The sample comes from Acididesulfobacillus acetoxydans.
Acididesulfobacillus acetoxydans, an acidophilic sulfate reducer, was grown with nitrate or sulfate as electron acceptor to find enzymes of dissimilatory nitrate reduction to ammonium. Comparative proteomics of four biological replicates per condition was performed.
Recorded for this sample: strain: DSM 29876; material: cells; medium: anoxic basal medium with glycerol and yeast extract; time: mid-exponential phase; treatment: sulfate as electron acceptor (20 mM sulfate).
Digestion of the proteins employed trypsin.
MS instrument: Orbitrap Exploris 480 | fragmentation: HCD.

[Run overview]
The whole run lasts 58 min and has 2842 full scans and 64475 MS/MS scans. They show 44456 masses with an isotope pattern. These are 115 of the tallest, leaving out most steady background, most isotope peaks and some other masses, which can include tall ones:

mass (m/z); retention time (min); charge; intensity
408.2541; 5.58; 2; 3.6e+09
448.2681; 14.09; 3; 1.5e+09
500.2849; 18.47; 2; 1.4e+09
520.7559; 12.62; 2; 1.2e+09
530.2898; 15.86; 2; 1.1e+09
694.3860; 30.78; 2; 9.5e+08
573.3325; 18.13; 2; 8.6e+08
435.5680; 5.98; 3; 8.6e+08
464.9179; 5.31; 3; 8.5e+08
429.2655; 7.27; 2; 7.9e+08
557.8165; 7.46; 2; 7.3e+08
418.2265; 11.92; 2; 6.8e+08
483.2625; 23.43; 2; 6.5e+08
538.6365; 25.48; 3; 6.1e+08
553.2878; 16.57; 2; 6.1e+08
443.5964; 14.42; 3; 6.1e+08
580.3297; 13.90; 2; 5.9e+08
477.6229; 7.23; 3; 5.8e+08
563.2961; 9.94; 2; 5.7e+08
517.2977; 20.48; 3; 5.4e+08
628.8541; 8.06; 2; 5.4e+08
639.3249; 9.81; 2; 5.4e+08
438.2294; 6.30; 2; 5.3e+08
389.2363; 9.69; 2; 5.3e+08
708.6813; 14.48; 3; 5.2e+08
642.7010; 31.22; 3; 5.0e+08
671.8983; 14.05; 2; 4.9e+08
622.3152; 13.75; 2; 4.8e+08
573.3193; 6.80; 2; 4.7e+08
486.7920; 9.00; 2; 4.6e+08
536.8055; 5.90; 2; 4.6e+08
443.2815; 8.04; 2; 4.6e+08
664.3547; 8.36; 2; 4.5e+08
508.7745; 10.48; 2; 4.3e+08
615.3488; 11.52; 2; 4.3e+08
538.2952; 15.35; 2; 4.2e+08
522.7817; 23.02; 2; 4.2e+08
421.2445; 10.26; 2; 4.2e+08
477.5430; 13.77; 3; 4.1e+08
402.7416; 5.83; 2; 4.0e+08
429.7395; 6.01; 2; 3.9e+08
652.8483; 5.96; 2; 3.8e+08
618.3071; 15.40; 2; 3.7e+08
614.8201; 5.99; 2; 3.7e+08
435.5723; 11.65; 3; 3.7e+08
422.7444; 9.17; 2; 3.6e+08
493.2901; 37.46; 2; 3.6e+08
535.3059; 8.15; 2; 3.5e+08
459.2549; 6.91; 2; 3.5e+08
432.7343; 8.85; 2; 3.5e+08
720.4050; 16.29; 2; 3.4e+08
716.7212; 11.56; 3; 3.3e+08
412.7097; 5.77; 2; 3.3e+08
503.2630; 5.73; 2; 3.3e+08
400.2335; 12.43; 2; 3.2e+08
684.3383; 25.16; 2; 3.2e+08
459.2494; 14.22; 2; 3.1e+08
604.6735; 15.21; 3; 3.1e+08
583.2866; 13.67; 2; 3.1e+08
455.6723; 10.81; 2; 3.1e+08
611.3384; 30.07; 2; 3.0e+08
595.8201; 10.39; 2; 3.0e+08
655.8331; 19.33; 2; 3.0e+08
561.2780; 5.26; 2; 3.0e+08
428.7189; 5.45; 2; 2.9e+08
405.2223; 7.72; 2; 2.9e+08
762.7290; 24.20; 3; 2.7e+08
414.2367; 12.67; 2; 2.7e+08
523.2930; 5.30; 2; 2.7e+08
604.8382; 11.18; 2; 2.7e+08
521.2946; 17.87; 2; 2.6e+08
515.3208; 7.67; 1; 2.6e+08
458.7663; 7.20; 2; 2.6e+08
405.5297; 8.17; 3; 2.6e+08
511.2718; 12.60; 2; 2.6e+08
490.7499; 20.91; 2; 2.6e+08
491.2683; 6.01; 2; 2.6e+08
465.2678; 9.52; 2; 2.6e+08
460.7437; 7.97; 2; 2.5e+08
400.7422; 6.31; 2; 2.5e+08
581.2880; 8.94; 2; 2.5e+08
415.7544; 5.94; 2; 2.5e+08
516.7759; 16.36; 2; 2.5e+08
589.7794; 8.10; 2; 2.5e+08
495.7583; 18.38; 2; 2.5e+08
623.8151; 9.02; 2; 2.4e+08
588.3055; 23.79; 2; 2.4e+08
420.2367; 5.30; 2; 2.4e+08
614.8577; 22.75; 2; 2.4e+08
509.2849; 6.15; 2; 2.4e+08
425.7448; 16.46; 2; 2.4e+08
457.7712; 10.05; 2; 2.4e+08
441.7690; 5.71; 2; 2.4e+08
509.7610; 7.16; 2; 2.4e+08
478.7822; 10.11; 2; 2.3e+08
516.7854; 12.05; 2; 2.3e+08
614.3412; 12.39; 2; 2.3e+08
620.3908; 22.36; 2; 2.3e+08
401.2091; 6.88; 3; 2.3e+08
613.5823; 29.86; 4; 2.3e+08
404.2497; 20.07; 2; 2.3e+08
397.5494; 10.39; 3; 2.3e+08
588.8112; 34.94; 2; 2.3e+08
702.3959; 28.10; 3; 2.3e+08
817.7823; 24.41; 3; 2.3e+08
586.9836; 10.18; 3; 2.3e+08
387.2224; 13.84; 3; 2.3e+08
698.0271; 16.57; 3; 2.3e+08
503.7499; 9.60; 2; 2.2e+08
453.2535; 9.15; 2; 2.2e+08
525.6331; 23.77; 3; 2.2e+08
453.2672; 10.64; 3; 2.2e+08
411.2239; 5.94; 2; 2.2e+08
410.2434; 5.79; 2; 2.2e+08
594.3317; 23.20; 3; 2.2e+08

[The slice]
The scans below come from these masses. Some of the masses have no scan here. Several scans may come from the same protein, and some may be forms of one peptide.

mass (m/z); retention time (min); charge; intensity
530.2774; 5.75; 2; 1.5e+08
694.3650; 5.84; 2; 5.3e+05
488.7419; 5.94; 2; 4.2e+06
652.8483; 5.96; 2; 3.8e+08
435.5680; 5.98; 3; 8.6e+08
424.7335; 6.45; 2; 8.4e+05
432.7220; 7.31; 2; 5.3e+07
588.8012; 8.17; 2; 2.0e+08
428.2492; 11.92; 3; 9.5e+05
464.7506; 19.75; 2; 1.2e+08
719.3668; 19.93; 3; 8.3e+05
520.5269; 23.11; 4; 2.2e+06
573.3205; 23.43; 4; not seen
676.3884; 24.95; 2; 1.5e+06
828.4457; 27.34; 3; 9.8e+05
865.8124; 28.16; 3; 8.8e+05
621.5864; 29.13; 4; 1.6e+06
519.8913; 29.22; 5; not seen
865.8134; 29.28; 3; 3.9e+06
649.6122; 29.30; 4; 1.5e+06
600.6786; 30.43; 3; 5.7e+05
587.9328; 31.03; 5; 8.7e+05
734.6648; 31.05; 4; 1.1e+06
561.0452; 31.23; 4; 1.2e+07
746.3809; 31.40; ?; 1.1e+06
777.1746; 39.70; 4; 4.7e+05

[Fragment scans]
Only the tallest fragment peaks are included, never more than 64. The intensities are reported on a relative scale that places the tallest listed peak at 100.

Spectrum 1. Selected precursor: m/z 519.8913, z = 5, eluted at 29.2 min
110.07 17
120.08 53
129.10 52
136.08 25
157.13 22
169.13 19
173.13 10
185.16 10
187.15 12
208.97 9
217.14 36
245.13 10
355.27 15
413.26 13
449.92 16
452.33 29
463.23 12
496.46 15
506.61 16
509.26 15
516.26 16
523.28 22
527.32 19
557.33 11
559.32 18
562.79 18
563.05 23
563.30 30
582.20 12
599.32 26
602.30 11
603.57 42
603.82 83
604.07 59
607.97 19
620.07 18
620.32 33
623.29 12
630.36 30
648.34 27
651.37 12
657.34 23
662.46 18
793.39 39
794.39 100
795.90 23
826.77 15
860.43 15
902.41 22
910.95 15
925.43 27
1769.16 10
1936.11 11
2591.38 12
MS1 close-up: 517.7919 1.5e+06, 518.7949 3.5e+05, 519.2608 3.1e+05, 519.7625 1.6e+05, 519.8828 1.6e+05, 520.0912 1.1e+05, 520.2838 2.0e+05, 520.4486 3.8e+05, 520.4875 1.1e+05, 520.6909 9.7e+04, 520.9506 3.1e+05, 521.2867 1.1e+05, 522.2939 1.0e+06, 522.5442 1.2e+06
Fragment matches: 651.37 (y(5)); 657.34 (y(10)²⁺); 795.90 (y(12)²⁺ +NY); 860.43 (y(13)²⁺ +E); 910.95 (y(14)²⁺ +T); 355.27 (b(3) +KLL); 452.33 (b(4) +P); 662.46 (b(6) +PI); 620.32 (y(9)-NH3²⁺); 648.34 (y(10)-H2O²⁺); 902.41 (y(14)-NH3²⁺); 169.13 (b(3)-H2O²⁺); 110.07 (imm H); 136.08 (imm Y)
Likeliest peptide: KLLPPIITENYGQWKYHEIPR (90%)
From: Sulfite reductase (NADPH) (DEACI_0669, A0A8S0X3E4)

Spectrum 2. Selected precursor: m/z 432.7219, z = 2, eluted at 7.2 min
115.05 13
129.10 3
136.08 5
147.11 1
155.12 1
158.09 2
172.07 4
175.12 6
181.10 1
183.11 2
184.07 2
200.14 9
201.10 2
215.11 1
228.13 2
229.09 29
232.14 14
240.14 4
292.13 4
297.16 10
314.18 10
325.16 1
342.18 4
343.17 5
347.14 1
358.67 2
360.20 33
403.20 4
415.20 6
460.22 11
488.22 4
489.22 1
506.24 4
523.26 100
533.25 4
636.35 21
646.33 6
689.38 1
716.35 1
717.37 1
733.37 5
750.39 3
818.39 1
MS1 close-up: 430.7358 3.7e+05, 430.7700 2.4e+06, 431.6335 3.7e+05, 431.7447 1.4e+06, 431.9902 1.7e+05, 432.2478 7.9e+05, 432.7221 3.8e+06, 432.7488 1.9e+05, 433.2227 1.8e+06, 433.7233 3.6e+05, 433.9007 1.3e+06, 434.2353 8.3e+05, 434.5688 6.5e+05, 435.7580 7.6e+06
Fragment matches: 175.12 (y(1) +R); 232.14 (y(2) +G); 360.20 (y(3) +Q); 523.26 (y(4) +Y); 636.35 (y(5) +I); 750.39 (y(6) +N); 115.05 (b(2) +GG); 229.09 (b(3) +N); 342.18 (b(4) +I); 158.09 (y(1)-NH3); 215.11 (y(2)-NH3); 343.17 (y(3)-NH3); 506.24 (y(4)-NH3); 733.37 (y(6)-NH3); 201.10 (a(3)); 314.18 (a(4)); 172.07 (internal-GN); 200.14 (internal-NI-CO); 228.13 (internal-NI); 292.13 (internal-YQ); 136.08 (imm Y)
Likeliest peptide: GGNIYQGR (99%)
From: Large ribosomal subunit protein uL18 (rplR, A0A8S0XVA5)

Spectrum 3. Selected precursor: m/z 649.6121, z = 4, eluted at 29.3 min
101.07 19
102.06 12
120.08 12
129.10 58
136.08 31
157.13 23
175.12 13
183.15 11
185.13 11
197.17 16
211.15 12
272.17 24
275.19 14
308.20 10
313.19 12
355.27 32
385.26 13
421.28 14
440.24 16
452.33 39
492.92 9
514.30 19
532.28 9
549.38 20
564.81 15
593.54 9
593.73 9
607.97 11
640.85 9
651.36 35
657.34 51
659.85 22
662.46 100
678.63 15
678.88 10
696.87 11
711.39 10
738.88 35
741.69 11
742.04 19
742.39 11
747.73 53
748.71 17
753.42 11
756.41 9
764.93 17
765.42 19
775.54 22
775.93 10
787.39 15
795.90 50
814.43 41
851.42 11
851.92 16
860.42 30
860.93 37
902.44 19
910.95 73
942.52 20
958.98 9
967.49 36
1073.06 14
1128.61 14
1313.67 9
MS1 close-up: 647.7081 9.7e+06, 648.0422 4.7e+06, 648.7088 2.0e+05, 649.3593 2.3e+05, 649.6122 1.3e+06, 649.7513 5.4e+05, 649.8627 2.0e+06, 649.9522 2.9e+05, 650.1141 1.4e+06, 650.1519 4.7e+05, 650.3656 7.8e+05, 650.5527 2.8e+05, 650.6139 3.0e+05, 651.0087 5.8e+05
The same neutral mass as scan 1, in a different charge state and at about the same time. Recurring here: scan 1's b(3), b(4), b(6), y(5), y(10)²⁺, y(12)²⁺, y(13)²⁺ and y(14)²⁺.
Fragment matches: 175.12 (y(1) +R); 272.17 (y(2) +P); 385.26 (y(3) +I); 514.30 (y(4) +E); 651.36 (y(5) +H); 814.43 (y(6) +Y); 942.52 (y(7) +K); 1128.61 (y(8) +W); 564.81 (y(8)²⁺); 1313.67 (y(10) +GQ); 657.34 (y(10)²⁺); 738.88 (y(11)²⁺ +Y); 492.92 (y(11)³⁺); 795.90 (y(12)²⁺ +N); 860.42 (y(13)²⁺ +E); 910.95 (y(14)²⁺ +T); 967.49 (y(15)²⁺ +I); 747.73 (y(18)³⁺ +PPI); 355.27 (b(3) +KLL); 452.33 (b(4) +P); 549.38 (b(5) +P); 275.19 (b(5)²⁺); 662.46 (b(6) +I); 775.54 (b(7) +I); 787.39 (y(12)-NH3²⁺); 851.42 (y(13)-H2O²⁺); 851.92 (y(13)-NH3²⁺); 902.44 (y(14)-NH3²⁺); 958.98 (y(15)-NH3²⁺); 183.15 (internal-LP-CO); 211.15 (internal-LP); 308.20 (internal-LPP); 421.28 (internal-LLPP); 101.07 (imm Q); 102.06 (imm E); 136.08 (imm Y); 860.93 (y(13)²⁺ iso1)
Likeliest peptide: KLLPPIITENYGQWKYHEIPR (99%)
From: Sulfite reductase (NADPH) (DEACI_0669, A0A8S0X3E4)

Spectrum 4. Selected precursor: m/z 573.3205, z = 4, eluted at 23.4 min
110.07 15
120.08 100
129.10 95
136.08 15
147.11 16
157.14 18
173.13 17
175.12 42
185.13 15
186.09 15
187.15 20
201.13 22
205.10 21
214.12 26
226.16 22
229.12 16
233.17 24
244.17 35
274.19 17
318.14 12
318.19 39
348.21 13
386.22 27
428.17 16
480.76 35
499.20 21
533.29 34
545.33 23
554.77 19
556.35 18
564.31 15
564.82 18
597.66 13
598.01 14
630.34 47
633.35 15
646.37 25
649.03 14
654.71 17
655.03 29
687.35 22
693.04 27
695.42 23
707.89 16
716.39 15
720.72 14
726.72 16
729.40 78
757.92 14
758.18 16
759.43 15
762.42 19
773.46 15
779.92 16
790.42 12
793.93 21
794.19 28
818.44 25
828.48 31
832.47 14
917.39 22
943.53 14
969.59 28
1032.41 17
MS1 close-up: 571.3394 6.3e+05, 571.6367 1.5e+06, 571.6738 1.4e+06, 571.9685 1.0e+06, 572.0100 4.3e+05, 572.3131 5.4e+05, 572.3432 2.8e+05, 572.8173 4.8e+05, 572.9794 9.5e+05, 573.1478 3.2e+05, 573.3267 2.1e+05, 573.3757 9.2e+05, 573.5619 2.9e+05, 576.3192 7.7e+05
Fragment matches: none made
Likeliest peptide: unknown

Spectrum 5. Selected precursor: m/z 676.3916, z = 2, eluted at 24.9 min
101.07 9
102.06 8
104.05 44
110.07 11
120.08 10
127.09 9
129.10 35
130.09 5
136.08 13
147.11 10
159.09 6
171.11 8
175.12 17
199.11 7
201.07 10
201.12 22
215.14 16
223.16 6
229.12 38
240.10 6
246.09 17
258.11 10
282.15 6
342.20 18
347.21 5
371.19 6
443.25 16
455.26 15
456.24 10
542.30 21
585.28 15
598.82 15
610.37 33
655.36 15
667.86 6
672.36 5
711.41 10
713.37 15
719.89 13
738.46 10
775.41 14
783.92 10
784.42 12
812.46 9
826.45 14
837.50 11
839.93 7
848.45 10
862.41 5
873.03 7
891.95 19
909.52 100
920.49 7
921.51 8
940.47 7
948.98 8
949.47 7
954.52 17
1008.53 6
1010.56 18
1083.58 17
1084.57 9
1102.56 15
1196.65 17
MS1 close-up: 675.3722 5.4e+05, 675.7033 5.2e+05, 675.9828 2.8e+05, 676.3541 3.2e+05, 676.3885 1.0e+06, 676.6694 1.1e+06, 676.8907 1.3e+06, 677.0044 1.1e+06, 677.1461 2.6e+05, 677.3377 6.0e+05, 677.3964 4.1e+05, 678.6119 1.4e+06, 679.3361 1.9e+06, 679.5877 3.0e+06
Fragment matches: 175.12 (y(1) +R); 610.37 (y(6)); 711.41 (y(7) +T); 812.46 (y(8) +T); 909.52 (y(9) +P); 455.26 (y(9)²⁺); 1010.56 (y(10) +T); 229.12 (b(2) +DL); 342.20 (b(3) +L); 443.25 (b(4) +T); 347.21 (y(7)-H2O²⁺); 201.12 (a(2))
Likeliest peptide: DLLTPTTPPAGIR (90%)
From: DGC domain (DEACI_1464, A0A8S0VX32)

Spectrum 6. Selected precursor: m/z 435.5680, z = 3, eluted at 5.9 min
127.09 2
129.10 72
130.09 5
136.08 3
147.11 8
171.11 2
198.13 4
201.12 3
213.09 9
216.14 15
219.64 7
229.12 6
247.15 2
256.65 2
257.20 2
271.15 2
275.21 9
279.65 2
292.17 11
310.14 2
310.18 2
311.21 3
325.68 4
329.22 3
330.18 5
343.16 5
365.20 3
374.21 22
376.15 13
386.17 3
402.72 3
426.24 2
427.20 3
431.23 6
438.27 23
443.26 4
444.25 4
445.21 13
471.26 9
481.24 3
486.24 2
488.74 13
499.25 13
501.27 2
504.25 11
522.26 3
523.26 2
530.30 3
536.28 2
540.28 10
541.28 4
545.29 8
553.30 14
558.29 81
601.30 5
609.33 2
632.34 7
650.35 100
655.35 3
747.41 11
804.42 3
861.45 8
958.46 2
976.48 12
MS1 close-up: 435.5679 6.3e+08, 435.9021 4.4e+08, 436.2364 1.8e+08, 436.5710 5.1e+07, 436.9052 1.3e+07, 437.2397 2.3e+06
Fragment matches: 147.11 (y(1) +K); 275.21 (y(2) +K); 438.27 (y(3) +Y); 219.64 (y(3)²⁺); 553.30 (y(4) +D); 650.35 (y(5) +P); 325.68 (y(5)²⁺); 747.41 (y(6) +P); 374.21 (y(6)²⁺); 804.42 (y(7) +G); 402.72 (y(7)²⁺); 861.45 (y(8) +G); 431.23 (y(8)²⁺); 976.48 (y(9) +D); 488.74 (y(9)²⁺); 545.29 (y(10)²⁺ +I); 609.33 (y(11)²⁺ +K); 216.14 (b(2) +SK); 329.22 (b(3) +I); 444.25 (b(4) +D); 501.27 (b(5) +G); 558.29 (b(6) +G); 279.65 (b(6)²⁺); 655.35 (b(7) +P); 129.10 (y(1)-H2O); 130.09 (y(1)-NH3); 257.20 (y(2)-H2O); 536.28 (y(4)-NH3); 632.34 (y(5)-H2O); 365.20 (y(6)-H2O²⁺); 958.46 (y(9)-H2O); 198.13 (b(2)-H2O); 311.21 (b(3)-H2O); 426.24 (b(4)-H2O); 540.28 (b(6)-H2O); 530.30 (a(6)); 201.12 (internal-ID-CO); 213.09 (internal-PD); 229.12 (internal-ID); 292.17 (internal-YK); 310.14 (internal-PPD); 343.16 (internal-IDGG); 376.15 (internal-PDY); 504.25 (internal-PDYK); 601.30 (internal-PPDYK); 136.08 (imm Y)
Likeliest peptide: SKIDGGPPDYKK (99%)
From: Sulfite reductase (NADPH) (DEACI_0669, A0A8S0X3E4)

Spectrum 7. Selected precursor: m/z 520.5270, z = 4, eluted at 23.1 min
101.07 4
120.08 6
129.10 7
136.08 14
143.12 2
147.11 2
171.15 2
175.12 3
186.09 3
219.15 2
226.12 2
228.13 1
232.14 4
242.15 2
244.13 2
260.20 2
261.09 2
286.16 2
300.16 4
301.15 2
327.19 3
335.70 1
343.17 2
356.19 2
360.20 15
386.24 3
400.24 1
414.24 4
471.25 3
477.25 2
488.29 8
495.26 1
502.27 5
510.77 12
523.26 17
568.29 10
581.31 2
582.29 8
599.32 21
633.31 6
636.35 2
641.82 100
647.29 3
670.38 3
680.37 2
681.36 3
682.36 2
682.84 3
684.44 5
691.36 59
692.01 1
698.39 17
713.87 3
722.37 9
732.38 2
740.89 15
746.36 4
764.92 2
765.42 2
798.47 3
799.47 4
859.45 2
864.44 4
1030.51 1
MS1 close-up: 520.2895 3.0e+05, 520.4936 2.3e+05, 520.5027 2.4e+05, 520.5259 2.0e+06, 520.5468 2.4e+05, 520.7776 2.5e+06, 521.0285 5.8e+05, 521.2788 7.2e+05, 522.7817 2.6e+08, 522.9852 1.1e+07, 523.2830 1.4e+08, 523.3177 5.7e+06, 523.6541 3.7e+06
Relative to scan 2, the neutral mass is about 1214.65 Da heavier. Shared peaks include scan 2's y(1), y(2), y(3), y(4) and y(5).
Fragment matches: 175.12 (y(1) +R); 232.14 (y(2) +G); 360.20 (y(3) +Q); 523.26 (y(4) +Y); 636.35 (y(5) +I); 864.44 (y(8) +GGN); 510.77 (y(9)²⁺ +R); 568.29 (y(10)²⁺ +D); 641.82 (y(11)²⁺ +F); 691.36 (y(12)²⁺ +V); 740.89 (y(13)²⁺ +V); 244.13 (b(2) +DK); 301.15 (b(3) +G); 414.24 (b(4) +I); 471.25 (b(5) +G); 599.32 (b(6) +Q); 300.16 (b(6)²⁺); 698.39 (b(7) +V); 722.37 (b(14)²⁺); 343.17 (y(3)-NH3); 633.31 (y(11)-NH3²⁺); 682.36 (y(12)-H2O²⁺); 682.84 (y(12)-NH3²⁺); 732.38 (y(13)-NH3²⁺); 226.12 (b(2)-H2O); 581.31 (b(6)-H2O); 582.29 (b(6)-NH3); 680.37 (b(7)-H2O); 681.36 (b(7)-NH3); 386.24 (a(4)); 186.09 (internal-GQ); 228.13 (internal-QV); 356.19 (internal-GIGQ); 101.07 (imm Q); 120.08 (imm F); 136.08 (imm Y)
Likeliest peptide: DKGIGQVVFDRGGNIYQGR (98%)
From: Large ribosomal subunit protein uL18 (rplR, A0A8S0XVA5)

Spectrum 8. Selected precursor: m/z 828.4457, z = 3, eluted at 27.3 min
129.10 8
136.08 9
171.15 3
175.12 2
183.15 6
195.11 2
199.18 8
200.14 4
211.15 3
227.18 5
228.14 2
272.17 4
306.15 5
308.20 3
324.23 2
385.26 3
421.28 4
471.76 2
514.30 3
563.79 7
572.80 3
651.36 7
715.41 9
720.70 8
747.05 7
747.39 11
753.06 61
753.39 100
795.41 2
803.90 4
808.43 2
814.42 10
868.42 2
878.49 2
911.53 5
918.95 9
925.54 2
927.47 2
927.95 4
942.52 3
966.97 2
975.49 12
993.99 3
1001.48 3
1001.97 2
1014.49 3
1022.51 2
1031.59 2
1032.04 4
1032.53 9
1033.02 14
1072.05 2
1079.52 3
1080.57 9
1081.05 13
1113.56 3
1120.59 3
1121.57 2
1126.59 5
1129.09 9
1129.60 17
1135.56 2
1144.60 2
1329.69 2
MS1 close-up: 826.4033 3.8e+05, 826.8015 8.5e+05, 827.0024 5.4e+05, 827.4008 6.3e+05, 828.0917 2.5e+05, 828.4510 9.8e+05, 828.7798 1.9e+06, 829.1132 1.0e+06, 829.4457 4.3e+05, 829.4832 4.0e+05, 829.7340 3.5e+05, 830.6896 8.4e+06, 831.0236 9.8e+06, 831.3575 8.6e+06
Compared with scan 3, this peptide measures about 112.10 Da lighter. Recurring here: that scan's y(1), y(2), y(3), y(4), y(5), y(6) and y(7).
Fragment matches: 175.12 (y(1) +R); 272.17 (y(2) +P); 385.26 (y(3) +I); 514.30 (y(4) +E); 651.36 (y(5) +H); 814.42 (y(6) +Y); 942.52 (y(7) +K); 471.76 (y(7)²⁺); 1144.60 (y(8) +W[Oxidation]); 572.80 (y(8)²⁺); 1329.69 (y(10) +GQ); 803.90 (y(12)²⁺ +NY); 868.42 (y(13)²⁺ +E); 918.95 (y(14)²⁺ +T); 975.49 (y(15)²⁺ +I); 1032.04 (y(16)²⁺ +I); 1080.57 (y(17)²⁺ +P); 720.70 (y(17)³⁺); 1129.09 (y(18)²⁺ +P); 753.06 (y(18)³⁺); 227.18 (b(2) +LL); 324.23 (b(3) +P); 421.28 (b(4) +P); 1126.59 (y(8)-H2O); 563.79 (y(8)-H2O²⁺); 966.97 (y(15)-NH3²⁺); 1072.05 (y(17)-NH3²⁺); 1120.59 (y(18)-NH3²⁺); 199.18 (a(2)); 308.20 (internal-LPP); 136.08 (imm Y); 753.39 (y(18)³⁺ iso1); 1129.60 (y(18)²⁺ iso1)
Likeliest peptide: LLPPIITENYGQW[Oxidation]KYHEIPR (90%)
From: Sulfite reductase (NADPH) (DEACI_0669, A0A8S0X3E4)

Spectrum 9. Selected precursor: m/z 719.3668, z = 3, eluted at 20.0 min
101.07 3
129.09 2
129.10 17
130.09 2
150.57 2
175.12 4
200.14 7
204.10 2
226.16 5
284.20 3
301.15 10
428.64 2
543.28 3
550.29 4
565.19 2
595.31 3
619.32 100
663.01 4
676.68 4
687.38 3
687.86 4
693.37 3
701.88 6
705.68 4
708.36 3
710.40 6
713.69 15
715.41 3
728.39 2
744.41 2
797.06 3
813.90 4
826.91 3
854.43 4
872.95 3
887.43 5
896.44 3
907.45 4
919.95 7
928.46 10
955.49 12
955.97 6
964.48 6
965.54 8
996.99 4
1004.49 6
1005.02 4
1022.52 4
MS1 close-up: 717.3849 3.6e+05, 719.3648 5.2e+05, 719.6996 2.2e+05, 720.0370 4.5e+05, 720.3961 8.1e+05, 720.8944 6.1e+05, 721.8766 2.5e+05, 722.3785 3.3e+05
Fragment matches: none made
Likeliest peptide: unidentified

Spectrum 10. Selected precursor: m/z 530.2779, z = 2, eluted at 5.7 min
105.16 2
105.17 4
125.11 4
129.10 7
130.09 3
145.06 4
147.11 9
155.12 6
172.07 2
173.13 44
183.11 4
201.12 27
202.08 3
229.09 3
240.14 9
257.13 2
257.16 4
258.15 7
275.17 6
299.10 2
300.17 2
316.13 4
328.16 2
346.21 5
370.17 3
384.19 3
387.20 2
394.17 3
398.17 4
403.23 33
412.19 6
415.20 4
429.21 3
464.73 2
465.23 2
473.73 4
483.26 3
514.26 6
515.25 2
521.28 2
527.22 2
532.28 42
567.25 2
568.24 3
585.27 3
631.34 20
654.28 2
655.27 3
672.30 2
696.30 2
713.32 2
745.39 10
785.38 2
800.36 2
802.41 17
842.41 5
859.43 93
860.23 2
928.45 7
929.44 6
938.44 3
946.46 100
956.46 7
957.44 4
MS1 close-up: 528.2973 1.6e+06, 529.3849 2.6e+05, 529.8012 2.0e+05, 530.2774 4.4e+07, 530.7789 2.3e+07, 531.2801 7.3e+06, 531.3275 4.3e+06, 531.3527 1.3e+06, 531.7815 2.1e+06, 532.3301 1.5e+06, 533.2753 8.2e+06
Fragment matches: 147.11 (y(1) +K); 275.17 (y(2) +Q); 346.21 (y(3) +A); 403.23 (y(4) +G); 532.28 (y(5) +E); 631.34 (y(6) +V); 745.39 (y(7) +N); 802.41 (y(8) +G); 859.43 (y(9) +G); 946.46 (y(10) +S); 473.73 (y(10)²⁺); 201.12 (b(2) +LS); 258.15 (b(3) +G); 429.21 (b(5) +GN); 785.38 (b(9)); 129.10 (y(1)-H2O); 130.09 (y(1)-NH3); 257.16 (y(2)-H2O); 514.26 (y(5)-H2O); 515.25 (y(5)-NH3); 842.41 (y(9)-NH3); 928.45 (y(10)-H2O); 929.44 (y(10)-NH3); 464.73 (y(10)-H2O²⁺); 465.23 (y(10)-NH3²⁺); 183.11 (b(2)-H2O); 240.14 (b(3)-H2O); 412.19 (b(5)-NH3); 173.13 (a(2)); 521.28 (prec-H2O²⁺); 145.06 (internal-SG); 172.07 (internal-GN); 202.08 (internal-SGG); 229.09 (internal-GGN); 257.13 (internal-GAQ); 316.13 (internal-SGGN); 328.16 (internal-GGNV)
Likeliest peptide: LSGGNVEGAQK (99%)
From: Large ribosomal subunit protein uL18 (rplR, A0A8S0XVA5)

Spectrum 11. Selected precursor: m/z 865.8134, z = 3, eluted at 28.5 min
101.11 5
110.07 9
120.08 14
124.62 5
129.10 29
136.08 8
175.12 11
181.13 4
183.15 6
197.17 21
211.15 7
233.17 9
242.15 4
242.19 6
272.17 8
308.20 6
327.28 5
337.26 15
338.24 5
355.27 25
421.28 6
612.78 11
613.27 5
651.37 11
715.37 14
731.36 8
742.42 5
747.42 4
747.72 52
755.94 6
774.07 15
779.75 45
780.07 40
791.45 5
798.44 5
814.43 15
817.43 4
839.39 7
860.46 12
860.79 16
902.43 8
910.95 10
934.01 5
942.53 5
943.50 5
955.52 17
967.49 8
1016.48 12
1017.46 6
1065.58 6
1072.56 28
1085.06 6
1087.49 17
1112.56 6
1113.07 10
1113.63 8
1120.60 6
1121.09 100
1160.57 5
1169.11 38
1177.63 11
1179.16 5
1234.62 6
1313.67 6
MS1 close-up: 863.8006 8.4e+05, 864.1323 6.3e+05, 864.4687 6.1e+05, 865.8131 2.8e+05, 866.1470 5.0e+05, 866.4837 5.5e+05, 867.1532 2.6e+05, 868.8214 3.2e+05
Same neutral mass as scan 3, in a different charge state. Shared peaks include that scan's y(2), y(5), y(6), y(7), y(10), y(14)²⁺, y(15)²⁺ and y(18)³⁺.
Fragment matches: 175.12 (y(1) +R); 272.17 (y(2) +P); 651.37 (y(5) +HEI); 814.43 (y(6) +Y); 942.53 (y(7) +K); 1313.67 (y(10) +GQW); 910.95 (y(14)²⁺); 967.49 (y(15)²⁺ +I); 1072.56 (y(17)²⁺ +PI); 1121.09 (y(18)²⁺ +P); 747.72 (y(18)³⁺); 1177.63 (y(19)²⁺ +L); 242.19 (b(2) +KL); 355.27 (b(3) +L); 902.43 (y(14)-NH3²⁺); 1112.56 (y(18)-NH3²⁺); 1169.11 (y(19)-NH3²⁺); 337.26 (b(3)-H2O); 338.24 (b(3)-NH3); 101.11 (a(1)); 327.28 (a(3)); 183.15 (internal-LP-CO); 211.15 (internal-LP); 308.20 (internal-LPP); 421.28 (internal-LLPP); 110.07 (imm H); 136.08 (imm Y); 1113.07 (y(18)-NH3²⁺ iso1)
Likeliest peptide: KLLPPIITENYGQWKYHEIPR (99%)
From: Sulfite reductase (NADPH) (DEACI_0669, A0A8S0X3E4)

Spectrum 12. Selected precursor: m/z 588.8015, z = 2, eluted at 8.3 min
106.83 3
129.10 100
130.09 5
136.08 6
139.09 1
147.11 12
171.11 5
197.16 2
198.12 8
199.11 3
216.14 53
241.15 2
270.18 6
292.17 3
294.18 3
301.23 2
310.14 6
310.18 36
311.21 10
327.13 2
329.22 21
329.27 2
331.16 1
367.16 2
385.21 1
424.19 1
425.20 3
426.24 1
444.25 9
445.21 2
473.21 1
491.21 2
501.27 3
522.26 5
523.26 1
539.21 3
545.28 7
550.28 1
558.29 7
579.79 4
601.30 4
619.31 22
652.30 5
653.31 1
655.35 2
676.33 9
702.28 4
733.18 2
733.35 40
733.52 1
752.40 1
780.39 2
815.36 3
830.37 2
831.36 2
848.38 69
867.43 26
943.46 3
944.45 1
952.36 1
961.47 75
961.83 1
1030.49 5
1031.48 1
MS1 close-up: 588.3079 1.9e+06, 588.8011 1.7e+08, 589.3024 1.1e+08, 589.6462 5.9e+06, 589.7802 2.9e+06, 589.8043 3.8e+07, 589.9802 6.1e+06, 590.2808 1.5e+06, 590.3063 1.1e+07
Relative to scan 6, this peptide measures about 128.09 Da lighter. The peaks in common include that scan's b(2), b(3), b(4), b(5), b(6), b(7) and y(1). Shifted by that mass: scan 6's y(3) to 310.18 (y(2) here), y(4) to 425.20 (y(3) here), y(5) to 522.26 (y(4) here), y(6) to 619.31 (y(5) here), y(7) to 676.33 (y(6) here).
Fragment matches: 147.11 (y(1) +K); 310.18 (y(2) +Y); 425.20 (y(3) +D); 522.26 (y(4) +P); 619.31 (y(5) +P); 676.33 (y(6) +G); 733.35 (y(7) +G); 848.38 (y(8) +D); 961.47 (y(9) +I); 545.28 (y(10)²⁺ +K); 216.14 (b(2) +SK); 329.22 (b(3) +I); 444.25 (b(4) +D); 501.27 (b(5) +G); 558.29 (b(6) +G); 655.35 (b(7) +P); 752.40 (b(8) +P); 867.43 (b(9) +D); 1030.49 (b(10) +Y); 129.10 (y(1)-H2O); 130.09 (y(1)-NH3); 292.17 (y(2)-H2O); 601.30 (y(5)-H2O); 830.37 (y(8)-H2O); 831.36 (y(8)-NH3); 943.46 (y(9)-H2O); 198.12 (b(2)-H2O); 199.11 (b(2)-NH3); 311.21 (b(3)-H2O); 426.24 (b(4)-H2O); 301.23 (a(3)); 579.79 (prec-H2O²⁺); 310.14 (internal-PPD); 367.16 (internal-GPPD); 136.08 (imm Y)
Likeliest peptide: SKIDGGPPDYK (99%)
From: Sulfite reductase (NADPH) (DEACI_0669, A0A8S0X3E4)

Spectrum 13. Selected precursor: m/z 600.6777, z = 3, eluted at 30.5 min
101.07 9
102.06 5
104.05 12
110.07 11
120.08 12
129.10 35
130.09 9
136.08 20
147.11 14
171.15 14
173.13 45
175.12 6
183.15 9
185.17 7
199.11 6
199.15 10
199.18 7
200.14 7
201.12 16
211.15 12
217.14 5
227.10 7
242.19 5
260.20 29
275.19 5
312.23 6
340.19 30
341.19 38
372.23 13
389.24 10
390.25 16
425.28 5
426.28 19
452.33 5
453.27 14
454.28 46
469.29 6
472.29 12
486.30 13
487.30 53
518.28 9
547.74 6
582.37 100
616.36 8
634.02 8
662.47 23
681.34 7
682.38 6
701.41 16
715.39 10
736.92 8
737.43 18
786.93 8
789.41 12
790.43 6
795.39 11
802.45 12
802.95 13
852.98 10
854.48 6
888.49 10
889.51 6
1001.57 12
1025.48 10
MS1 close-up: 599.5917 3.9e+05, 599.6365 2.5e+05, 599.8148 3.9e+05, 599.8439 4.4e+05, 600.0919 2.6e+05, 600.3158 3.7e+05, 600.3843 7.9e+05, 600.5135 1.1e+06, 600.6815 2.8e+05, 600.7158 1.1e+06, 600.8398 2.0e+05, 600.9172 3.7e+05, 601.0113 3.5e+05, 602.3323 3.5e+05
Against scan 3, the neutral mass is about 795.41 Da lighter. The peaks in common include that scan's b(4), b(5)²⁺ and b(6). Moved by the same mass: scan 3's y(7) to 147.11 (y(1) here), y(10) to 518.28 (y(4) here).
Fragment matches: 147.11 (y(1) +K); 518.28 (y(4) +GQW); 681.34 (y(5) +Y); 795.39 (y(6) +N); 1025.48 (y(8) +TE); 242.19 (b(2) +KL); 452.33 (b(4) +LP); 275.19 (b(5)²⁺ +P); 662.47 (b(6) +I); 129.10 (y(1)-H2O); 130.09 (y(1)-NH3); 101.07 (imm Q); 102.06 (imm E); 136.08 (imm Y)
Likeliest peptide: KLLPPIITENYGQWK (90%)
From: Sulfite reductase (NADPH) (DEACI_0669, A0A8S0X3E4)

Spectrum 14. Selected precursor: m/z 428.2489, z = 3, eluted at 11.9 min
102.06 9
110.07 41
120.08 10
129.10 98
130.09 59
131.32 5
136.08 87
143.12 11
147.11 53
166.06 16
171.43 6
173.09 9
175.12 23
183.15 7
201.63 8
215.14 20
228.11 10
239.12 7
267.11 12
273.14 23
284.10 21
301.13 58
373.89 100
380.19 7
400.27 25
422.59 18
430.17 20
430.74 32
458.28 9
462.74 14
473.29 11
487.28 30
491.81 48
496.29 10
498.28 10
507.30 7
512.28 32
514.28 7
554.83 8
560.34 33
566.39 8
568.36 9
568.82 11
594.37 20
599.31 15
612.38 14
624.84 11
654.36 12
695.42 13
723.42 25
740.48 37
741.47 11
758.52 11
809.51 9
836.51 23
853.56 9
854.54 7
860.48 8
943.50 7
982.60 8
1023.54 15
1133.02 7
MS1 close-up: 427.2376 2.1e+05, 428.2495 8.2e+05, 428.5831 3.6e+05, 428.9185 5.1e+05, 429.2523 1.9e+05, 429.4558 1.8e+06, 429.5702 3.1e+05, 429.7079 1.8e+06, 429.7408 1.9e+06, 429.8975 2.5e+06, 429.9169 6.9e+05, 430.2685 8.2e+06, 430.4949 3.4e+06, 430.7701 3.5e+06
Fragment matches: 147.11 (y(1) +K); 740.48 (y(7)); 853.56 (y(8) +I); 982.60 (y(9) +E); 491.81 (y(9)²⁺); 560.34 (y(10)²⁺ +H); 373.89 (y(10)³⁺); 301.13 (b(2) +YH); 430.17 (b(3) +E); 462.74 (b(8)²⁺); 1023.54 (b(9) +V); 512.28 (b(9)²⁺); 568.82 (b(10)²⁺ +L); 129.10 (y(1)-H2O); 130.09 (y(1)-NH3); 273.14 (a(2)); 239.12 (internal-HE-CO); 267.11 (internal-HE); 380.19 (internal-HEI); 496.29 (internal-EIPR); 594.37 (internal-PRAGVL); 102.06 (imm E); 110.07 (imm H); 136.08 (imm Y)
Likeliest peptide: YHEIPRAGVLK (99%)
From: Sulfite reductase (NADPH) (DEACI_0669, A0A8S0X3E4)

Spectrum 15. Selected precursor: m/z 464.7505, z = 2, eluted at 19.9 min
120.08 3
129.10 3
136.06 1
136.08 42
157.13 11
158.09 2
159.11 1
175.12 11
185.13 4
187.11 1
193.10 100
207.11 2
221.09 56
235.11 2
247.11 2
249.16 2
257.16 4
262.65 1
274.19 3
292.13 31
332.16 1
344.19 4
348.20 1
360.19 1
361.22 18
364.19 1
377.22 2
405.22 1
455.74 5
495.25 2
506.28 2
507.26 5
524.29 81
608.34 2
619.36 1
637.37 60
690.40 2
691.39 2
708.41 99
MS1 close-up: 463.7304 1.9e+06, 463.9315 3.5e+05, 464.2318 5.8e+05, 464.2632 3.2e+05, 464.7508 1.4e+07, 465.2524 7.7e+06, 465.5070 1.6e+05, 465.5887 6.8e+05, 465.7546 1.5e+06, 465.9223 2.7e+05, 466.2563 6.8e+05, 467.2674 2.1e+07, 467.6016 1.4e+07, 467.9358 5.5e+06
Fragment matches: 175.12 (y(1) +R); 274.19 (y(2) +V); 361.22 (y(3) +S); 524.29 (y(4) +Y); 262.65 (y(4)²⁺); 637.37 (y(5) +L); 708.41 (y(6) +A); 221.09 (b(2) +GY); 292.13 (b(3) +A); 405.22 (b(4) +L); 158.09 (y(1)-NH3); 257.16 (y(2)-NH3); 344.19 (y(3)-NH3); 506.28 (y(4)-H2O); 507.26 (y(4)-NH3); 619.36 (y(5)-H2O); 690.40 (y(6)-H2O); 193.10 (a(2)); 377.22 (a(4)); 455.74 (prec-H2O²⁺); 157.13 (internal-AL-CO); 159.11 (internal-SV-CO); 185.13 (internal-AL); 187.11 (internal-SV); 207.11 (internal-YA-CO); 235.11 (internal-YA); 348.20 (internal-YAL); 364.19 (internal-LYS); 136.08 (imm Y)
Likeliest peptide: GYALYSVR (99%)
From: Sulfite reductase (NADPH) (DEACI_0669, A0A8S0X3E4)

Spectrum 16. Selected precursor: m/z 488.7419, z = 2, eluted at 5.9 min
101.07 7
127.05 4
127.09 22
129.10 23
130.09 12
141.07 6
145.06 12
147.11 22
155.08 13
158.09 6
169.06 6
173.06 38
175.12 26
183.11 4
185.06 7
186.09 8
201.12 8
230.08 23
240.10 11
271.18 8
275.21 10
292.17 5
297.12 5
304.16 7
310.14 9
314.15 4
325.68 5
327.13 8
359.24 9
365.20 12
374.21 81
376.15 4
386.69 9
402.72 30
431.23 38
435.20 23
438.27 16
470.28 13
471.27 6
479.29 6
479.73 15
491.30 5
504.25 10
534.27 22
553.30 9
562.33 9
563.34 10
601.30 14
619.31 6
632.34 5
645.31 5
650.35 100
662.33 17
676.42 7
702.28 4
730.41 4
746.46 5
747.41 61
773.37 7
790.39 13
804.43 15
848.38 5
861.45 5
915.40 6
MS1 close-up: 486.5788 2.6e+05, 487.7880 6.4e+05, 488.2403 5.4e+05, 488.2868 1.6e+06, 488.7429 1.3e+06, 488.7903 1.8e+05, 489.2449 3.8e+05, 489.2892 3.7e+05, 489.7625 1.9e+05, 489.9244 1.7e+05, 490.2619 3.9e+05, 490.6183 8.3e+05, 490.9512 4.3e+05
Relative to scan 6, this peptide measures about 328.21 Da lighter. Recurring here: scan 6's y(5), y(5)²⁺, y(6), y(6)²⁺, y(7), y(7)²⁺, y(8) and y(8)²⁺. Shifted by that mass: scan 6's b(5) to 173.06 (b(2) here), b(6) to 230.08 (b(3) here), b(7) to 327.13 (b(4) here).
Fragment matches: 147.11 (y(1) +K); 275.21 (y(2) +K); 438.27 (y(3) +Y); 553.30 (y(4) +D); 650.35 (y(5) +P); 325.68 (y(5)²⁺); 747.41 (y(6) +P); 374.21 (y(6)²⁺); 804.43 (y(7) +G); 402.72 (y(7)²⁺); 861.45 (y(8) +G); 431.23 (y(8)²⁺); 173.06 (b(2) +DG); 230.08 (b(3) +G); 327.13 (b(4) +P); 702.28 (b(7) +PDY); 129.10 (y(1)-H2O); 130.09 (y(1)-NH3); 632.34 (y(5)-H2O); 365.20 (y(6)-H2O²⁺); 145.06 (a(2)); 479.73 (prec-H2O²⁺); 127.09 (internal-GP-CO); 155.08 (internal-GP); 292.17 (internal-YK); 310.14 (internal-PPD); 376.15 (internal-PDY); 504.25 (internal-PDYK); 601.30 (internal-PPDYK)
Likeliest peptide: DGGPPDYKK (99%)
From: Sulfite reductase (NADPH) (DEACI_0669, A0A8S0X3E4)

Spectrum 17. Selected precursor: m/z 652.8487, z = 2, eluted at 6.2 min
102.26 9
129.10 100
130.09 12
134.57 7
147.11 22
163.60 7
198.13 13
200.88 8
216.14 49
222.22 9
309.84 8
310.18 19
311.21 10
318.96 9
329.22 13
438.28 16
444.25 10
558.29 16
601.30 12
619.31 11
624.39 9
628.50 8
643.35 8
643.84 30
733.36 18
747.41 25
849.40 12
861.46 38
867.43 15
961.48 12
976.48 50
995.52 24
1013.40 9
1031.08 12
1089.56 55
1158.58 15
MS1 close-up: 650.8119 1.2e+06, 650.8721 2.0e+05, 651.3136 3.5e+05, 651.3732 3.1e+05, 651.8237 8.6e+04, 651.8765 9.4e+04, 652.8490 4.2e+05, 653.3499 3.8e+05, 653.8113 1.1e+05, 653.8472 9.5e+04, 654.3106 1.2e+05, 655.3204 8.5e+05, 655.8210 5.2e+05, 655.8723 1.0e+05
Same neutral mass as scan 6, in a different charge state and at about the same time. The peaks in common include that scan's b(3), b(4), b(6), y(1), y(3), y(6), y(8) and y(9).
Fragment matches: 147.11 (y(1) +K); 438.28 (y(3) +YK); 747.41 (y(6) +PPD); 861.46 (y(8) +GG); 976.48 (y(9) +D); 1089.56 (y(10) +I); 216.14 (b(2) +SK); 329.22 (b(3) +I); 444.25 (b(4) +D); 558.29 (b(6) +GG); 867.43 (b(9) +PPD); 1158.58 (b(11) +YK); 129.10 (y(1)-H2O); 130.09 (y(1)-NH3); 198.13 (b(2)-H2O); 311.21 (b(3)-H2O); 643.84 (prec-H2O²⁺); 601.30 (internal-PPDYK)
Likeliest peptide: SKIDGGPPDYKK (95%)
From: Sulfite reductase (NADPH) (DEACI_0669, A0A8S0X3E4)

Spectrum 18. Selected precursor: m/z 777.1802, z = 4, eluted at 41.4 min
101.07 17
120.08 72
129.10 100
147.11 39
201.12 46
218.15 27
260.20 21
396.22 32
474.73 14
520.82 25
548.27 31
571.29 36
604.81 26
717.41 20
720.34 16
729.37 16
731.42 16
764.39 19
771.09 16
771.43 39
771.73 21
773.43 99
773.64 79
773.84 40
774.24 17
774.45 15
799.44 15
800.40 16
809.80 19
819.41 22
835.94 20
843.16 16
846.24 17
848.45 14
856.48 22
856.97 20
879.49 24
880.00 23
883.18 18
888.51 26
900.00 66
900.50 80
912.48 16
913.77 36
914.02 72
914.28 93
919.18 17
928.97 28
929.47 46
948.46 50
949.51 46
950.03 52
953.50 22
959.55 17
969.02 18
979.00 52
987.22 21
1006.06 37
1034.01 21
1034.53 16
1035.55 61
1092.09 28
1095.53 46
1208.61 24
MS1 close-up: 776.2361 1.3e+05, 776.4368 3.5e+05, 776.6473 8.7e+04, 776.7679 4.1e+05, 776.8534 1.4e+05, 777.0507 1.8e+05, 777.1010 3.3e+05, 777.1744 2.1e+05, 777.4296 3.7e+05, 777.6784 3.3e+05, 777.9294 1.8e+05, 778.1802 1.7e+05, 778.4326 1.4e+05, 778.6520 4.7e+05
Fragment matches: 147.11 (y(1) +K); 218.15 (y(2) +A); 717.41 (y(6)); 520.82 (y(9)²⁺ +PLI); 856.48 (y(15)²⁺); 900.00 (y(16)²⁺ +S); 1006.06 (y(18)²⁺ +LV); 720.34 (b(6)); 819.41 (b(7) +V); 948.46 (b(8) +E); 474.73 (b(8)²⁺); 1095.53 (b(9) +F); 548.27 (b(9)²⁺); 1208.61 (b(10) +L); 604.81 (b(10)²⁺); 129.10 (y(1)-H2O); 201.12 (y(2)-NH3); 120.08 (imm F); 900.50 (y(16)²⁺ iso1)
Likeliest peptide: FTSRNNVEFLVSDEAKVEPLIKELEAK (90%)
From: Sulfite reductase (NADPH) (DEACI_0669, A0A8S0X3E4)

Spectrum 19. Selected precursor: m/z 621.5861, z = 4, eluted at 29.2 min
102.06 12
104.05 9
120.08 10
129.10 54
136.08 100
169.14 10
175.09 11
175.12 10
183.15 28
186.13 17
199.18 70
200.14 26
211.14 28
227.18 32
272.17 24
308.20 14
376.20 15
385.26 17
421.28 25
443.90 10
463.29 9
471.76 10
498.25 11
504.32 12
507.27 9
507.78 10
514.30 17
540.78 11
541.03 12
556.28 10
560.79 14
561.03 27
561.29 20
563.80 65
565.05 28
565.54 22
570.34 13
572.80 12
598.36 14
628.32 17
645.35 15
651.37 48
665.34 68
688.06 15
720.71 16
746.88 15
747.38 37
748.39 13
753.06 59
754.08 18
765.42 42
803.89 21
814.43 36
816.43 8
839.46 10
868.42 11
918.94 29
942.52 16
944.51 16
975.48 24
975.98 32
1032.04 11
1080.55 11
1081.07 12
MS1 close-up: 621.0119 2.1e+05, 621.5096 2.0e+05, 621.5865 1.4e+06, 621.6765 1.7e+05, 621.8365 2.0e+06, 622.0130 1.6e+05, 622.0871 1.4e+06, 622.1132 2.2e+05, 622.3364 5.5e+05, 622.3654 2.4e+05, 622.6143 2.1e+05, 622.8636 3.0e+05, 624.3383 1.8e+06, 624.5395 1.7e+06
Same neutral mass as scan 8, in a different charge state, but 2 min later. Shared peaks include that scan's y(12)²⁺, y(13)²⁺, y(14)²⁺, y(15)²⁺, y(16)²⁺, y(17)²⁺, y(17)³⁺ and y(18)³⁺.
Fragment matches: 175.12 (y(1) +R); 272.17 (y(2) +P); 385.26 (y(3) +I); 514.30 (y(4) +E); 651.37 (y(5) +H); 814.43 (y(6) +Y); 942.52 (y(7) +K); 471.76 (y(7)²⁺); 572.80 (y(8)²⁺ +W[Oxidation]); 665.34 (y(10)²⁺ +GQ); 443.90 (y(10)³⁺); 746.88 (y(11)²⁺ +Y); 498.25 (y(11)³⁺); 803.89 (y(12)²⁺ +N); 868.42 (y(13)²⁺ +E); 918.94 (y(14)²⁺ +T); 975.48 (y(15)²⁺ +I); 1032.04 (y(16)²⁺ +I); 1080.55 (y(17)²⁺ +P); 720.71 (y(17)³⁺); 540.78 (y(17)⁴⁺); 753.06 (y(18)³⁺ +P); 227.18 (b(2) +LL); 421.28 (b(4) +PP); 563.80 (y(8)-H2O²⁺); 628.32 (y(9)-NH3²⁺); 199.18 (a(2)); 183.15 (internal-LP-CO); 211.14 (internal-LP); 308.20 (internal-LPP); 102.06 (imm E); 136.08 (imm Y); 541.03 (y(17)⁴⁺ iso1); 975.98 (y(15)²⁺ iso1)
Likeliest peptide: LLPPIITENYGQW[Oxidation]KYHEIPR (90%)
From: Sulfite reductase (NADPH) (DEACI_0669, A0A8S0X3E4)

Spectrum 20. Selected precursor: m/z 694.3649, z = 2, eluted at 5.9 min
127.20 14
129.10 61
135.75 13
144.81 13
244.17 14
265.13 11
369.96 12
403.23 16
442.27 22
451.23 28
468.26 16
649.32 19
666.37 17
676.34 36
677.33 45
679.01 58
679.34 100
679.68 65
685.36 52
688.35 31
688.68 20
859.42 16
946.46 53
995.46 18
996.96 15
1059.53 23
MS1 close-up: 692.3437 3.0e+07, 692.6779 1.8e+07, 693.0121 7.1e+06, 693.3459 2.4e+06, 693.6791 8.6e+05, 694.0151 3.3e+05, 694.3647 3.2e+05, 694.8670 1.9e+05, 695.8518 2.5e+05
Relative to scan 10, this peptide measures about 328.17 Da heavier. Recurring here: scan 10's y(4), y(9) and y(10).
Fragment matches: 403.23 (y(4)); 859.42 (y(9)); 946.46 (y(10) +S); 1059.53 (y(11) +L); 442.27 (b(4)); 129.10 (y(1)-H2O); 685.36 (prec-H2O²⁺)
Likeliest peptide: EAKLSGGNVEGAQK (90%)
From: Large ribosomal subunit protein uL18 (rplR, A0A8S0XVA5)

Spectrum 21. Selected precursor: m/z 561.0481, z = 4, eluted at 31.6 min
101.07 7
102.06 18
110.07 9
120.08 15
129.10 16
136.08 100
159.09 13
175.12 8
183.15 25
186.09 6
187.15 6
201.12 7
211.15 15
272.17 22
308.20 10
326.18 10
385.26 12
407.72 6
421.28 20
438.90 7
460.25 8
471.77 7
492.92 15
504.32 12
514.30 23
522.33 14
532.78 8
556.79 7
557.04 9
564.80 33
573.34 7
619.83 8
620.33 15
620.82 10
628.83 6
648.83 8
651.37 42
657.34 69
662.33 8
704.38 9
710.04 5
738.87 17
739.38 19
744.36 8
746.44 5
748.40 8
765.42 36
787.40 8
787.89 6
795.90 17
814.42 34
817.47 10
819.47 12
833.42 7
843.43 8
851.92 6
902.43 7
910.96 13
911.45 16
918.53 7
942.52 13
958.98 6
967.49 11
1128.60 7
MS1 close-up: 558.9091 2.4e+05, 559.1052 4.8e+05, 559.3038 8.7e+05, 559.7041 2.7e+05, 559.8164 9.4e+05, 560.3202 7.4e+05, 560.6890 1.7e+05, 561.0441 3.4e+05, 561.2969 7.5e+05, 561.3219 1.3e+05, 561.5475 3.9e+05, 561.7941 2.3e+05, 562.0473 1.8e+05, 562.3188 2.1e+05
Relative to scan 11, the neutral mass is about 354.26 Da lighter. Shared peaks include that scan's y(1), y(2), y(6), y(7), y(14)²⁺ and y(15)²⁺.
Fragment matches: 175.12 (y(1) +R); 272.17 (y(2) +P); 385.26 (y(3) +I); 514.30 (y(4) +E); 326.18 (y(5)²⁺ +H); 814.42 (y(6) +Y); 407.72 (y(6)²⁺); 942.52 (y(7) +K); 471.77 (y(7)²⁺); 1128.60 (y(8) +W); 564.80 (y(8)²⁺); 628.83 (y(9)²⁺ +Q); 657.34 (y(10)²⁺ +G); 738.87 (y(11)²⁺ +Y); 492.92 (y(11)³⁺); 910.96 (y(14)²⁺ +TEN); 967.49 (y(15)²⁺ +I); 308.20 (b(3) +PPI); 421.28 (b(4) +I); 522.33 (b(5) +T); 651.37 (b(6) +E); 765.42 (b(7) +N); 795.90 (b(13)²⁺); 619.83 (y(9)-H2O²⁺); 620.33 (y(9)-NH3²⁺); 648.83 (y(10)-NH3²⁺); 851.92 (y(13)-NH3²⁺); 902.43 (y(14)-NH3²⁺); 958.98 (y(15)-NH3²⁺); 504.32 (b(5)-H2O); 748.40 (b(7)-NH3); 911.45 (b(8)-NH3); 787.40 (b(13)-NH3²⁺); 556.79 (prec-NH3⁴⁺); 183.15 (internal-PI-CO); 186.09 (internal-GQ); 211.15 (internal-PI); 101.07 (imm Q); 102.06 (imm E); 110.07 (imm H); 136.08 (imm Y); 159.09 (imm W); 557.04 (prec-NH3⁴⁺ iso1); 739.38 (y(11)²⁺ iso1)
Likeliest peptide: PPIITENYGQWKYHEIPR (99%)
From: Sulfite reductase (NADPH) (DEACI_0669, A0A8S0X3E4)

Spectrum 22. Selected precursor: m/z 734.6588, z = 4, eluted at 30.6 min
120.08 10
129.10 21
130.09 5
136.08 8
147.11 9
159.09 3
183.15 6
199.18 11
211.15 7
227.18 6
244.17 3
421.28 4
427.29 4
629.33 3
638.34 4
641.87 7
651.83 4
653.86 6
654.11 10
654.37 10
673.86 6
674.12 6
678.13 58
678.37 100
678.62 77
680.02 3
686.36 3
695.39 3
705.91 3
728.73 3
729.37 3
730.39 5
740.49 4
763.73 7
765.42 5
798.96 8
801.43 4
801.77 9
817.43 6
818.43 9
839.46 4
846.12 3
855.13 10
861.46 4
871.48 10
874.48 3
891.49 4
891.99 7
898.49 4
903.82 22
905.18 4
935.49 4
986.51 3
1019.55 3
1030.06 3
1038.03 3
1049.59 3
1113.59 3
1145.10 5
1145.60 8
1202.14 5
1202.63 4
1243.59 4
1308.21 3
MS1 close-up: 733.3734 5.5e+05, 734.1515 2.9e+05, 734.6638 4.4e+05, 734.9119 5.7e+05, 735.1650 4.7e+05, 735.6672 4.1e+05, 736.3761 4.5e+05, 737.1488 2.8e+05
Relative to scan 19, this peptide measures about 452.29 Da heavier. The peaks in common include that scan's b(2) and b(4). Shifted by that mass, divided by the ion's charge: scan 19's y(8)²⁺ to 798.96 (y(13)²⁺ here), y(10)²⁺ to 891.49 (y(15)²⁺ here), y(12)²⁺ to 1030.06 (y(17)²⁺ here), y(14)²⁺ to 1145.10 (y(19)²⁺ here), y(17)³⁺ to 871.48 (y(22)³⁺ here).
Fragment matches: 147.11 (y(1) +K); 244.17 (y(5)²⁺); 740.49 (y(7) +PR); 427.29 (y(8)²⁺ +I); 641.87 (y(11)²⁺ +YHE); 705.91 (y(12)²⁺ +K); 798.96 (y(13)²⁺ +W); 891.49 (y(15)²⁺ +GQ); 1030.06 (y(17)²⁺ +NY); 1145.10 (y(19)²⁺ +TE); 763.73 (y(19)³⁺); 801.43 (y(20)³⁺ +I); 871.48 (y(22)³⁺ +PI); 653.86 (y(22)⁴⁺); 903.82 (y(23)³⁺ +P); 678.13 (y(23)⁴⁺); 227.18 (b(2) +LL); 421.28 (b(4) +PP); 129.10 (y(1)-H2O); 130.09 (y(1)-NH3); 199.18 (a(2)); 136.08 (imm Y); 159.09 (imm W); 654.11 (y(22)⁴⁺ iso1); 654.37 (y(22)⁴⁺ iso2); 678.37 (y(23)⁴⁺ iso1); 678.62 (y(23)⁴⁺ iso2); 801.77 (y(20)³⁺ iso1); 891.99 (y(15)²⁺ iso1); 1145.60 (y(19)²⁺ iso1)
Likeliest peptide: LLPPIITENYGQWKYHEIPRAGVLK (90%)
From: Sulfite reductase (NADPH) (DEACI_0669, A0A8S0X3E4)

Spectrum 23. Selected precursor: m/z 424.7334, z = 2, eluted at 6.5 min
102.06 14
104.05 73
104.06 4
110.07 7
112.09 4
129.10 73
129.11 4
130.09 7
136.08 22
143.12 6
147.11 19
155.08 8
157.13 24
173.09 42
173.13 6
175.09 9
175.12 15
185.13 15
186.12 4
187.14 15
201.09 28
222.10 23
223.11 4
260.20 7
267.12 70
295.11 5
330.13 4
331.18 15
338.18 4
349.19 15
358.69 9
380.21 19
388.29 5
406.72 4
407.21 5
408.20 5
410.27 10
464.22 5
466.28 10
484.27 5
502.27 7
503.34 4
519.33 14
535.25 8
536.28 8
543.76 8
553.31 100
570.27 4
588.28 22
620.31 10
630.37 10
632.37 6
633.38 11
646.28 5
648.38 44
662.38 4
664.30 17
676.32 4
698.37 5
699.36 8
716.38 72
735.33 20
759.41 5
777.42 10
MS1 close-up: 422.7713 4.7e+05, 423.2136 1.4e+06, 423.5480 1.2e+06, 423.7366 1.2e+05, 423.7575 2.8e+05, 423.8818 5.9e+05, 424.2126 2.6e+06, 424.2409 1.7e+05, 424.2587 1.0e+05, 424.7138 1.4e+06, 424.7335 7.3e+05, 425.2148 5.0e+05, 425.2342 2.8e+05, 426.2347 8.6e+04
Fragment matches: 147.11 (y(1) +K); 260.20 (y(2) +L); 388.29 (y(3) +K); 519.33 (y(4) +M); 648.38 (y(5) +E); 777.42 (y(6) +E); 201.09 (b(2) +AE); 330.13 (b(3) +E); 129.10 (y(1)-H2O); 130.09 (y(1)-NH3); 630.37 (y(5)-H2O); 759.41 (y(6)-H2O); 380.21 (y(6)-H2O²⁺); 173.09 (a(2)); 502.27 (internal-EMKL); 102.06 (imm E); 104.05 (imm M)
Likeliest peptide: AEEMKLK (99%)
From: Purine nucleoside phosphorylase DeoD-type (deoD, A0A8S0XBQ0)

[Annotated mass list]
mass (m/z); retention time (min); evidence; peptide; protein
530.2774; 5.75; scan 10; LSGGNVEGAQK; rplR
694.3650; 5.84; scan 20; EAKLSGGNVEGAQK; rplR
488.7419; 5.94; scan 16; DGGPPDYKK; Sulfite reductase (NADPH) (A0A8S0X3E4)
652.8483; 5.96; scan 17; SKIDGGPPDYKK; Sulfite reductase (NADPH) (A0A8S0X3E4)
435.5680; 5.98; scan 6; SKIDGGPPDYKK; Sulfite reductase (NADPH) (A0A8S0X3E4)
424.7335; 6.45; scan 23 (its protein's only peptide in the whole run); AEEMKLK; deoD (rests on one peptide)
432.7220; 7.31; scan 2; GGNIYQGR; rplR
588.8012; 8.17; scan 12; SKIDGGPPDYK; Sulfite reductase (NADPH) (A0A8S0X3E4)
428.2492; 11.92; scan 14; YHEIPRAGVLK; Sulfite reductase (NADPH) (A0A8S0X3E4)
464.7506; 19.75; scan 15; GYALYSVR; Sulfite reductase (NADPH) (A0A8S0X3E4)
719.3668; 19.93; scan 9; unknown; -
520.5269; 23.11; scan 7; DKGIGQVVFDRGGNIYQGR; rplR
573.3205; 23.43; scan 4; unknown; -
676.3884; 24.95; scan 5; DLLTPTTPPAGIR; DGC domain (A0A8S0VX32)
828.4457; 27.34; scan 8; LLPPIITENYGQW[Oxidation]KYHEIPR; Sulfite reductase (NADPH) (A0A8S0X3E4)
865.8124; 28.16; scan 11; KLLPPIITENYGQWKYHEIPR; Sulfite reductase (NADPH) (A0A8S0X3E4)
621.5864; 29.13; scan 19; LLPPIITENYGQW[Oxidation]KYHEIPR; Sulfite reductase (NADPH) (A0A8S0X3E4)
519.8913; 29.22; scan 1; KLLPPIITENYGQWKYHEIPR; Sulfite reductase (NADPH) (A0A8S0X3E4)
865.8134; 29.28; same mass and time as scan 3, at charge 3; KLLPPIITENYGQWKYHEIPR; Sulfite reductase (NADPH) (A0A8S0X3E4)
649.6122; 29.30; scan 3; KLLPPIITENYGQWKYHEIPR; Sulfite reductase (NADPH) (A0A8S0X3E4)
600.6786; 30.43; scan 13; KLLPPIITENYGQWK; Sulfite reductase (NADPH) (A0A8S0X3E4)
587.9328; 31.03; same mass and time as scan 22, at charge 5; LLPPIITENYGQWKYHEIPRAGVLK; Sulfite reductase (NADPH) (A0A8S0X3E4)
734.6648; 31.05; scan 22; LLPPIITENYGQWKYHEIPRAGVLK; Sulfite reductase (NADPH) (A0A8S0X3E4)
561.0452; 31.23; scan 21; PPIITENYGQWKYHEIPR; Sulfite reductase (NADPH) (A0A8S0X3E4)
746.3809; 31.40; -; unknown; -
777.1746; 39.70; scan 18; FTSRNNVEFLVSDEAKVEPLIKELEAK; Sulfite reductase (NADPH) (A0A8S0X3E4)

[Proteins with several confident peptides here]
- Scans 1, 3, 6, 8, 11, 12, 13, 14, 15, 16, 17, 18, 19, 21 and 22: 11 peptides of Sulfite reductase (NADPH) (DEACI_0669, A0A8S0X3E4). These scans cover residues 2-38, 44-51 and 80-106 of its 352 residues.
- Scans 2, 7, 10 and 20: 4 peptides of Large ribosomal subunit protein uL18 (rplR, A0A8S0XVA5). These scans cover residues 65-78 and 89-107 of its 122 residues.